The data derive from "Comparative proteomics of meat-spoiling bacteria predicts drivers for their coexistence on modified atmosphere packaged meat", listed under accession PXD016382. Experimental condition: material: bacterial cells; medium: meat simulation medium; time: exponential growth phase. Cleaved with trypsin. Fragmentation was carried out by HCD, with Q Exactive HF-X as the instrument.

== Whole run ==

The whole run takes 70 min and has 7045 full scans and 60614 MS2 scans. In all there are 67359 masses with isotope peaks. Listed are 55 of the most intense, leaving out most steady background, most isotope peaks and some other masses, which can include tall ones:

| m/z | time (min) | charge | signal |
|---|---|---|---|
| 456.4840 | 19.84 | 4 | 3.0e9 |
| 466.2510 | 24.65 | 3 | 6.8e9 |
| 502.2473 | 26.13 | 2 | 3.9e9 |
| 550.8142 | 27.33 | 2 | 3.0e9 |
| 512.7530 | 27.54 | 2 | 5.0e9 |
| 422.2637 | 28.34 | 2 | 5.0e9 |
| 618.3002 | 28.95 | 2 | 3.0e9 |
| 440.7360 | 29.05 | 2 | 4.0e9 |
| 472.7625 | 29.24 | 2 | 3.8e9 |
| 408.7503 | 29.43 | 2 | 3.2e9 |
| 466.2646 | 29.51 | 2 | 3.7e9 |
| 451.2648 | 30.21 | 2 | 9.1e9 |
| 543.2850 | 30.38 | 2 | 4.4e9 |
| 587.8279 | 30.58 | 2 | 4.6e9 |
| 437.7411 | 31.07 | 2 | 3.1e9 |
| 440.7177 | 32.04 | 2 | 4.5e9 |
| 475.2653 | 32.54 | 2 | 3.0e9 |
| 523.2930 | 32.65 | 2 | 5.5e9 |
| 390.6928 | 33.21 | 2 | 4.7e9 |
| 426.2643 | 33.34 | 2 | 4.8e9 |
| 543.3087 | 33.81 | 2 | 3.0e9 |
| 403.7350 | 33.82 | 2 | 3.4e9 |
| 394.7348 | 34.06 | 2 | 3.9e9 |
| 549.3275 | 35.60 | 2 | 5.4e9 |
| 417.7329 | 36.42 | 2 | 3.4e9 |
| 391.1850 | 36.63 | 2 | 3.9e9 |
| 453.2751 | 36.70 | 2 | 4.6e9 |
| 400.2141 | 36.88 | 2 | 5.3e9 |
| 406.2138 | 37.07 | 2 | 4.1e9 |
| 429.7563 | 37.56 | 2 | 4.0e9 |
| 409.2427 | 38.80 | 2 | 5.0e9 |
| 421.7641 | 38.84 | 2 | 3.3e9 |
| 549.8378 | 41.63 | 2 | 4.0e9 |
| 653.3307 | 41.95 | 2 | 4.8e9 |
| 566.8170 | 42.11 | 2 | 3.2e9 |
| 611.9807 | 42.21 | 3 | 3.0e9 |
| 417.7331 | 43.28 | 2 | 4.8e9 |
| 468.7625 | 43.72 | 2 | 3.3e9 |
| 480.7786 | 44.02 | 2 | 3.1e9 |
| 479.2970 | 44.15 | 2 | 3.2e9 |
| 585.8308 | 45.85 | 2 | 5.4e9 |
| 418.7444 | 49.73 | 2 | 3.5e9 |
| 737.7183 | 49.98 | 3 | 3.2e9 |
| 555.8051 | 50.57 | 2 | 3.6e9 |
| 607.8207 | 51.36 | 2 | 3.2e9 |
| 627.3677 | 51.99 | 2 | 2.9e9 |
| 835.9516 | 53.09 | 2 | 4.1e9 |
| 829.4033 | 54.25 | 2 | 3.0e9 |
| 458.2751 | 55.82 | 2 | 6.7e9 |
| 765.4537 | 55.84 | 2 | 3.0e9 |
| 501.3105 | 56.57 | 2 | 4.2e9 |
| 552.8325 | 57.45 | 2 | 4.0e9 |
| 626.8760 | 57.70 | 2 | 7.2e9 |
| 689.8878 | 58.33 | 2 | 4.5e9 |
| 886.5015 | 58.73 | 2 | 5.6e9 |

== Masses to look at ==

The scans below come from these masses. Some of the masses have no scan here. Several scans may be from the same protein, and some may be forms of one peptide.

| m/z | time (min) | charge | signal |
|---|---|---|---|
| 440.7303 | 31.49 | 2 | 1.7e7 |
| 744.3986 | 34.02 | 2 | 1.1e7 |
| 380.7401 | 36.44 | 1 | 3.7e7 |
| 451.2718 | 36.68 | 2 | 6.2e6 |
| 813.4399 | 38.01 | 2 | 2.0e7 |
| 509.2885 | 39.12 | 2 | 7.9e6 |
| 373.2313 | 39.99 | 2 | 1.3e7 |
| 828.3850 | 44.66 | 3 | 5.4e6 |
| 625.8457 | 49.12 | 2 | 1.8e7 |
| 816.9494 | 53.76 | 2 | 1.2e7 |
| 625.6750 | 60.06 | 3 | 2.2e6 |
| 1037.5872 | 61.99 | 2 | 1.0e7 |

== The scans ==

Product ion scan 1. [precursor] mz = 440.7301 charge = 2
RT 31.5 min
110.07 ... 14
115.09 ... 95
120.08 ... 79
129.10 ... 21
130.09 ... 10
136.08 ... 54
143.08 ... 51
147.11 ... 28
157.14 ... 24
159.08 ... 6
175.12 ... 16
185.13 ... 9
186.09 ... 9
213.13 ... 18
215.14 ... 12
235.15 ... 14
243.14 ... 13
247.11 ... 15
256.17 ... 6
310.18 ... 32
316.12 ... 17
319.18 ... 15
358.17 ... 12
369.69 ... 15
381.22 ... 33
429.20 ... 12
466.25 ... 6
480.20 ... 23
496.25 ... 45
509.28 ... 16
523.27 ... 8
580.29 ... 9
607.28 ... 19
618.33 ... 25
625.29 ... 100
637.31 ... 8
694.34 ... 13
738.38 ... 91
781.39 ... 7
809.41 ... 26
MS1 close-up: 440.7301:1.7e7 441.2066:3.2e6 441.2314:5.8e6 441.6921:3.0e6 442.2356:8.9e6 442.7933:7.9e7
Best hit: AAIEDAYK, probability 0.99
Peak labels:
- 115.09: a2
- 129.10: y1-H2O
- 130.09: y1-NH3
- 136.08: immonium Y
- 143.08: b2
- 147.11: y1
- 157.14: int. AI-CO
- 185.13: int. AI
- 215.14: int. IE-CO
- 243.14: int. IE
- 256.17: b3
- 310.18: y2
- 316.12: int. EDA
- 358.17: int. IED
- 369.69: y6^2
- 381.22: y3
- 429.20: int. AIED
- 496.25: y4
- 607.28: y5-H2O
- 625.29: y5
- 738.38: y6
- 809.41: y7

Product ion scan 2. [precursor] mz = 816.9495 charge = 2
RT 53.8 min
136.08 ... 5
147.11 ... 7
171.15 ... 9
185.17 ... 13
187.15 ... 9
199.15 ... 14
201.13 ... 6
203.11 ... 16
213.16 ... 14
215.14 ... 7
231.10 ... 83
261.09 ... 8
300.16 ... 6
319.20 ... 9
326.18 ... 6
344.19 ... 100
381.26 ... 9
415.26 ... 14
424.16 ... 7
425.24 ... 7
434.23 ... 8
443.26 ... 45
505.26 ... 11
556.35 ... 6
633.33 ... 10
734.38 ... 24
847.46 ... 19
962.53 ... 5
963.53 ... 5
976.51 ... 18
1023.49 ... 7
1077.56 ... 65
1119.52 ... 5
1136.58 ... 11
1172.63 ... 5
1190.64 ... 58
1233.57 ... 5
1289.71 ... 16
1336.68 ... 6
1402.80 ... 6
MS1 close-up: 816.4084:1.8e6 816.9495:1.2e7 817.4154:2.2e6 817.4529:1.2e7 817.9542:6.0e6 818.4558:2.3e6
Best hit: TELVITELTQADTAK, probability 0.99
Peak labels:
- 147.11: y1
- 185.17: int. LV-CO
- 187.15: int. IT-CO
- 201.13: y2-NH3
- 203.11: a2
- 213.16: int. LV
- 215.14: int. IT
- 231.10: b2
- 319.20: y3
- 326.18: b3-H2O
- 344.19: b3
- 415.26: a4
- 425.24: b4-H2O
- 434.23: y4
- 443.26: b4
- 633.33: y6
- 734.38: y7
- 847.46: y8
- 976.51: y9
- 1077.56: y10
- 1172.63: y11-H2O
- 1190.64: y11
- 1289.71: y12
- 1402.80: y13

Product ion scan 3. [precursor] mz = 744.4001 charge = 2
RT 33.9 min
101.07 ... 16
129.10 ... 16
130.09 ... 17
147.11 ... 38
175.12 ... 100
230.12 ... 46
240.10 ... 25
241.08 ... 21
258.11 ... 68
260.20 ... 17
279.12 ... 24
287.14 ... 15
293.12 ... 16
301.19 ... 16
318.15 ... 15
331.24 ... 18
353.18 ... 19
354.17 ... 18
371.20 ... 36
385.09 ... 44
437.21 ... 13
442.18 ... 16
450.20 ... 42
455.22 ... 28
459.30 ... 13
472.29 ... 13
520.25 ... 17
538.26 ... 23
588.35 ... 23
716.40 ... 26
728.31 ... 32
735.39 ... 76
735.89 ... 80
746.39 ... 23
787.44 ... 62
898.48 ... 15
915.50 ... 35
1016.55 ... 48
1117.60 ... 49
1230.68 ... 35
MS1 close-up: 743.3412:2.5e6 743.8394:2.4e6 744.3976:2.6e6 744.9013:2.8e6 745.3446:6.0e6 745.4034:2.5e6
Best hit: QELTTQAQEQAIK, probability 0.99
Peak labels:
- 101.07: a1
- 129.10: y1-H2O
- 130.09: y1-NH3
- 147.11: y1
- 230.12: a2
- 240.10: b2-H2O
- 241.08: b2-NH3
- 258.11: b2
- 260.20: y2
- 331.24: y3
- 353.18: b3-H2O
- 354.17: b3-NH3
- 371.20: b3
- 455.22: b4-NH3
- 459.30: y4
- 588.35: y5
- 716.40: y6
- 735.39: parent-H2O^2
- 735.89: parent-H2O^2 isotope
- 787.44: y7
- 898.48: y8-NH3
- 915.50: y8
- 1016.55: y9
- 1117.60: y10
- 1230.68: y11

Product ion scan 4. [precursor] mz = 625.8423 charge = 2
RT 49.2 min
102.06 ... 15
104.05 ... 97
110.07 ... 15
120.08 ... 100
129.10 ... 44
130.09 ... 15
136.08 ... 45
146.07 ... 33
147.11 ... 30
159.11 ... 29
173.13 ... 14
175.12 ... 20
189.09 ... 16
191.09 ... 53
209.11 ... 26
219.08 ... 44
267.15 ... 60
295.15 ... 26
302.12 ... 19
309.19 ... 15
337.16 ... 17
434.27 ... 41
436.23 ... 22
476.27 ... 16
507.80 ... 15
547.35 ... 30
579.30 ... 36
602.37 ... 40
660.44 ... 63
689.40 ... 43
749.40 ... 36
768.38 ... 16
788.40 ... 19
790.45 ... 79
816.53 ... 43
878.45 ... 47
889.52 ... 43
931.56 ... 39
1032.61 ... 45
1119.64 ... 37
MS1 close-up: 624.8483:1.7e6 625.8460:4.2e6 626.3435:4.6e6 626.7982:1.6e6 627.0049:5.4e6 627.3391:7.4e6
Best hit: MSTDGVLISSIK, probability 0.99
Peak labels:
- 104.05: immonium M
- 129.10: y1-H2O
- 130.09: y1-NH3
- 147.11: y1
- 191.09: a2
- 219.08: b2
- 302.12: b3-H2O
- 434.27: y4
- 507.80: y10-H2O^2
- 547.35: y5
- 660.44: y6
- 816.53: y8
- 931.56: y9
- 1032.61: y10
- 1119.64: y11

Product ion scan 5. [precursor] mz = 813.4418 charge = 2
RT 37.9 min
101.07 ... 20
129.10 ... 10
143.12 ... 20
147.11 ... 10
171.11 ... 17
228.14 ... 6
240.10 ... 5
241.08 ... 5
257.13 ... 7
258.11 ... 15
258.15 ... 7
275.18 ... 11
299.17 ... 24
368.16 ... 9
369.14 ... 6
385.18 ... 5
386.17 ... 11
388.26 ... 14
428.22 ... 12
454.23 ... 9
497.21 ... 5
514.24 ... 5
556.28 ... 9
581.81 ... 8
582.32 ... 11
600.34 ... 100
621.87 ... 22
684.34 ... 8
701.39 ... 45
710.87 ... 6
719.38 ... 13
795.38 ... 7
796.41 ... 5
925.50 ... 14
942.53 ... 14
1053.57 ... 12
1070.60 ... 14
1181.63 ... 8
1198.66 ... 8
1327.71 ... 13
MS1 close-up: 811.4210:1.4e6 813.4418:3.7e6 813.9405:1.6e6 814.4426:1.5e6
Best hit: AVQEQQQLTPDLQK, probability 0.99
Peak labels:
- 101.07: immonium Q
- 129.10: y1-H2O
- 143.12: a2
- 147.11: y1
- 171.11: b2
- 228.14: int. VQ
- 240.10: int. QE-H2O
- 257.13: int. QQ
- 258.11: int. QE
- 258.15: y2-NH3
- 275.18: y2
- 299.17: b3
- 368.16: int. QEQ-H2O
- 386.17: int. QEQ
- 388.26: y3
- 428.22: b4
- 454.23: int. PDLQ
- 556.28: b5
- 600.34: y5
- 684.34: b6
- 701.39: y6
- 719.38: y12-H2O^2
- 925.50: y8-NH3
- 942.53: y8
- 1053.57: y9-NH3
- 1070.60: y9
- 1181.63: y10-NH3
- 1198.66: y10
- 1327.71: y11

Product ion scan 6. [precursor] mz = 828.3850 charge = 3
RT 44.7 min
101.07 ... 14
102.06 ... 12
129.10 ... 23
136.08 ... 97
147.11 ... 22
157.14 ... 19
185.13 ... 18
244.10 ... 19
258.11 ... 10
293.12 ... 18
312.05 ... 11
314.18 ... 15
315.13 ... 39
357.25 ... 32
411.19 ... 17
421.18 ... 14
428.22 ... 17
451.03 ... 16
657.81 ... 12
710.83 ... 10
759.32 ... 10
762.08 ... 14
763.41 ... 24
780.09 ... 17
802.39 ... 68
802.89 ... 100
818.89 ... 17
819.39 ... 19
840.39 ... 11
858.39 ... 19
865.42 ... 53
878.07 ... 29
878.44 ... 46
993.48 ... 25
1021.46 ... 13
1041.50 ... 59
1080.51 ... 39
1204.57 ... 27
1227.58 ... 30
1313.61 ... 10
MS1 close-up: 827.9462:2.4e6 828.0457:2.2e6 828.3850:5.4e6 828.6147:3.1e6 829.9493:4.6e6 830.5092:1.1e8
Best hit: EKDEQEVYEQYYDYNEPIK as its M+1 isotope, probability 0.98
Peak labels:
- 101.07: immonium Q
- 102.06: a1
- 129.10: y1-H2O
- 136.08: immonium Y
- 147.11: y1
- 357.25: y3
- 421.18: int. YEQ
- 657.81: y10-H2O^2
- 759.32: b6
- 763.41: y6
- 840.39: b7-H2O
- 858.39: b7
- 878.44: y7
- 1021.46: b8
- 1041.50: y8
- 1204.57: y9

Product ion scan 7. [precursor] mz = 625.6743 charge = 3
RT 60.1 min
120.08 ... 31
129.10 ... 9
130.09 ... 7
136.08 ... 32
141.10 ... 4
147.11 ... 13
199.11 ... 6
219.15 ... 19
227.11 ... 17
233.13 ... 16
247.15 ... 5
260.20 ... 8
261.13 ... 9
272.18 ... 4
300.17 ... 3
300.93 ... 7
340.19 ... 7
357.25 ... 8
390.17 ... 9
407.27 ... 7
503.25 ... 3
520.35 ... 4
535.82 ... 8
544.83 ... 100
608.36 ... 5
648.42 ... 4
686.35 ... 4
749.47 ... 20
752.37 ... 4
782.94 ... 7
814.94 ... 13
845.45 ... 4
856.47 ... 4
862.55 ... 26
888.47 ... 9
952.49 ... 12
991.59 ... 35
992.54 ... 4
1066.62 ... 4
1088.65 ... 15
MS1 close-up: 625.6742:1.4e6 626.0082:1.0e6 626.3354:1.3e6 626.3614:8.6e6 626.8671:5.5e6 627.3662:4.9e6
Best hit: VFGDNLYHLLM(ox)QAPLK, probability 0.90
Peak labels:
- 120.08: immonium F
- 129.10: y1-H2O
- 130.09: y1-NH3
- 136.08: immonium Y
- 147.11: y1
- 219.15: a2
- 247.15: b2
- 260.20: y2
- 357.25: y3
- 782.94: y14-CH4SO^2
- 814.94: y14^2
- 856.47: y15-CH4SO^2
- 888.47: y15^2
- 1066.62: y9
Another precursor seems to contribute: YPELTQLFLK [z=2] - b2 261.13, b3 390.17, y3 407.27, b4 503.25, y4 520.35, y5 648.42, y6 749.47, b7 845.45, y7 862.55, y8 991.59, y9 1088.65

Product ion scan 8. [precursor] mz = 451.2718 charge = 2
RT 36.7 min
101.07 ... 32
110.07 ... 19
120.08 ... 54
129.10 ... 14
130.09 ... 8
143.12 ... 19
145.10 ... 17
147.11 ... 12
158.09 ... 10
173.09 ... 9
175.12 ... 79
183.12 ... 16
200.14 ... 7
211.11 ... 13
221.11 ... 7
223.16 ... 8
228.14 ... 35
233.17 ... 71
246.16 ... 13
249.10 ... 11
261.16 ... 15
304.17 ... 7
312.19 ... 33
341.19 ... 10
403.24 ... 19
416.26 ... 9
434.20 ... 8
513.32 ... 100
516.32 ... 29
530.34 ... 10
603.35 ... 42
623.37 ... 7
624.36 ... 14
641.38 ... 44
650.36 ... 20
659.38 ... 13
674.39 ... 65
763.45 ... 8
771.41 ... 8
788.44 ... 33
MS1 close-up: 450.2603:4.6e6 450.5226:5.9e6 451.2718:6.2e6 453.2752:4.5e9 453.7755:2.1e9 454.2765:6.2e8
Best hit: FIQPAVAR, probability 0.99
Peak labels:
- 101.07: immonium Q
- 120.08: immonium F
- 158.09: y1-NH3
- 175.12: y1
- 233.17: a2
- 246.16: y2
- 261.16: b2
- 513.32: y5
- 624.36: y6-NH3
- 641.38: y6
Another precursor seems to contribute: LNASLVER [z=2] - b2 228.14, y2 304.17, y3 403.24, y4 516.32, y5 603.35, y6 674.39, y7 788.44

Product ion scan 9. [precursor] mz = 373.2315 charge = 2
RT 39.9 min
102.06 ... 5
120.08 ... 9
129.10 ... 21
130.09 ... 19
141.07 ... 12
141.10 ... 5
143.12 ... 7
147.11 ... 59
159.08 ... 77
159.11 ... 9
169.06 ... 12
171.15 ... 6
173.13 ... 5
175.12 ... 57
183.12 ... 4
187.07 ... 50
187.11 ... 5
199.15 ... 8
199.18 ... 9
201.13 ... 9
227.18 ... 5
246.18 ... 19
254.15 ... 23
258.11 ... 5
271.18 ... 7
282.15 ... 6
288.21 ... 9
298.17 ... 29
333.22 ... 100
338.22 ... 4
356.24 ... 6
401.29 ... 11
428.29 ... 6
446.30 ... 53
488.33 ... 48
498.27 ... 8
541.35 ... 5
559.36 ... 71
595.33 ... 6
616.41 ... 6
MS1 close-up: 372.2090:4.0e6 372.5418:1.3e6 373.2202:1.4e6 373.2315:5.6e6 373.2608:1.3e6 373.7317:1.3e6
Best hit: EGILSVK, probability 0.99
Peak labels:
- 102.06: a1
- 129.10: y1-H2O
- 130.09: y1-NH3
- 147.11: y1
- 159.08: a2
- 159.11: int. SV-CO
- 169.06: b2-H2O
- 173.13: int. LS-CO
- 183.12: int. LS-H2O
- 187.07: b2
- 187.11: int. SV
- 199.18: int. IL-CO
- 201.13: int. LS
- 227.18: int. IL
- 246.18: y2
- 282.15: b3-H2O
- 333.22: y3
- 428.29: y4-H2O
- 446.30: y4
- 616.41: y6
Another precursor seems to contribute: DAASLLR [z=2] - y1 175.12, b3 258.11, y2 288.21, y3 401.29, y4 488.33, y5 559.36

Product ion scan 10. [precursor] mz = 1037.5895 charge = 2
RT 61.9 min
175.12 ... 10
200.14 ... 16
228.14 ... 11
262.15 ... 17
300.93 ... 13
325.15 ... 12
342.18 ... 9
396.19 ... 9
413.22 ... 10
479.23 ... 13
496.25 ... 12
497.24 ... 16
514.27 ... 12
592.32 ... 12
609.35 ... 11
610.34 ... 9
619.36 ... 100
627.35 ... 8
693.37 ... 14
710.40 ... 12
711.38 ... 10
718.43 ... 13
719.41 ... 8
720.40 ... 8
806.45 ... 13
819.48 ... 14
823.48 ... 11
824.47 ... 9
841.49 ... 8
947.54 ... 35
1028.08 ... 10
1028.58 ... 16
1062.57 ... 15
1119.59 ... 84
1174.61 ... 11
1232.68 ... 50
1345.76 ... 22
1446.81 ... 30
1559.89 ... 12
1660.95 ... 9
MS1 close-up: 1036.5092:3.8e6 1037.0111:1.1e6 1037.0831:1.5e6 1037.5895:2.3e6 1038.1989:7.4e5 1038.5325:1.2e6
Best hit: QVNATLTLLGDGATVPFISR as its M+1 isotope, probability 0.99
Peak labels:
- 175.12: y1
- 200.14: a2
- 228.14: b2
- 262.15: y2
- 325.15: b3-NH3
- 342.18: b3
- 396.19: b4-NH3
- 413.22: b4
- 496.25: b5-H2O
- 497.24: b5-NH3
- 514.27: b5
- 609.35: b6-H2O
- 619.36: y5
- 627.35: b6
- 710.40: b7-H2O
- 711.38: b7-NH3
- 718.43: y6
- 819.48: y7
- 823.48: b8-H2O
- 824.47: b8-NH3
- 841.49: b8
- 947.54: y9
- 1028.08: parent-H2O^2
- 1028.58: parent-NH3^2
- 1062.57: y10
- 1119.59: y11
- 1232.68: y12
- 1345.76: y13
- 1446.81: y14
- 1559.89: y15
- 1660.95: y16

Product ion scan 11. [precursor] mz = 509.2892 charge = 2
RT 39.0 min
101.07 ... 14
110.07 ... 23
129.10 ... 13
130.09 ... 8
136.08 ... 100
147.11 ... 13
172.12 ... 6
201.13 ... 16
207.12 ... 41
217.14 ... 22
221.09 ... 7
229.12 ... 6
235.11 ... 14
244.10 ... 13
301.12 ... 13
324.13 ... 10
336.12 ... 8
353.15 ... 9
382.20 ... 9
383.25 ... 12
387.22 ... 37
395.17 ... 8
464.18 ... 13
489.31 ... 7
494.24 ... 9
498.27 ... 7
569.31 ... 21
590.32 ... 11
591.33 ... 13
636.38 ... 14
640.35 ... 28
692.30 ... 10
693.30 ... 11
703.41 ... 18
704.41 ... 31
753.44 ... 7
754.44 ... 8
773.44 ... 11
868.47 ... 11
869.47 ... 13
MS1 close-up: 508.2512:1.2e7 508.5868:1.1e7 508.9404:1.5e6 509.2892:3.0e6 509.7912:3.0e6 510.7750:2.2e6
Best hit: MIHFIQTK, probability 0.99
Peak labels:
- 101.07: immonium Q
- 110.07: immonium H
- 129.10: y1-H2O
- 130.09: y1-NH3
- 147.11: y1
- 217.14: a2
- 382.20: b3
- 387.22: y6^2
- 489.31: y4
- 636.38: y5
- 773.44: y6

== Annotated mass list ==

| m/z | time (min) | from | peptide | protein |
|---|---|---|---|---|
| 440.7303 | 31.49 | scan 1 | AAIEDAYK | RNA-binding transcriptional accessory protein (A0A9Q3SXN7) |
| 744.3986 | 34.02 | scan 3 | QELTTQAQEQAIK | RNA-binding transcriptional accessory protein (A0A9Q3SXN7) |
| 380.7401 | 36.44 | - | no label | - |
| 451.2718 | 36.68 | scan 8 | FIQPAVAR | RNA-binding transcriptional accessory protein (A0A9Q3SXN7) |
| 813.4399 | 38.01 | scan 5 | AVQEQQQLTPDLQK | RNA-binding transcriptional accessory protein (A0A9Q3SXN7) |
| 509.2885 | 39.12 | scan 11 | MIHFIQTK | RNA-binding transcriptional accessory protein (A0A9Q3SXN7) |
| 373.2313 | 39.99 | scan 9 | EGILSVK | RNA-binding transcriptional accessory protein (A0A9Q3SXN7) |
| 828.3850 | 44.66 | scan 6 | EKDEQEVYEQYYDYNEPIK as its M+1 isotope | RNA-binding transcriptional accessory protein (A0A9Q3SXN7) |
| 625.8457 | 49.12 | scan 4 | MSTDGVLISSIK | RNA-binding transcriptional accessory protein (A0A9Q3SXN7) |
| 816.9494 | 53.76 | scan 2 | TELVITELTQADTAK | RNA-binding transcriptional accessory protein (A0A9Q3SXN7) |
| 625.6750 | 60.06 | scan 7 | VFGDNLYHLLM(ox)QAPLK | RNA-binding transcriptional accessory protein (A0A9Q3SXN7) |
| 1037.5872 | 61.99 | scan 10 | QVNATLTLLGDGATVPFISR as its M+1 isotope | RNA-binding transcriptional accessory protein (A0A9Q3SXN7) |

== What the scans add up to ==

- Scans 1, 2, 3, 4, 5, 6, 7, 8, 9, 10 and 11: 11 peptides of RNA-binding transcriptional accessory protein (C122C_1208, A0A9Q3SXN7). These scans cover residues 2-16, 28-47, 84-97, 188-199, 204-222, 240-246, 254-261, 278-285, 287-294 and 298-326 of its 731 residues.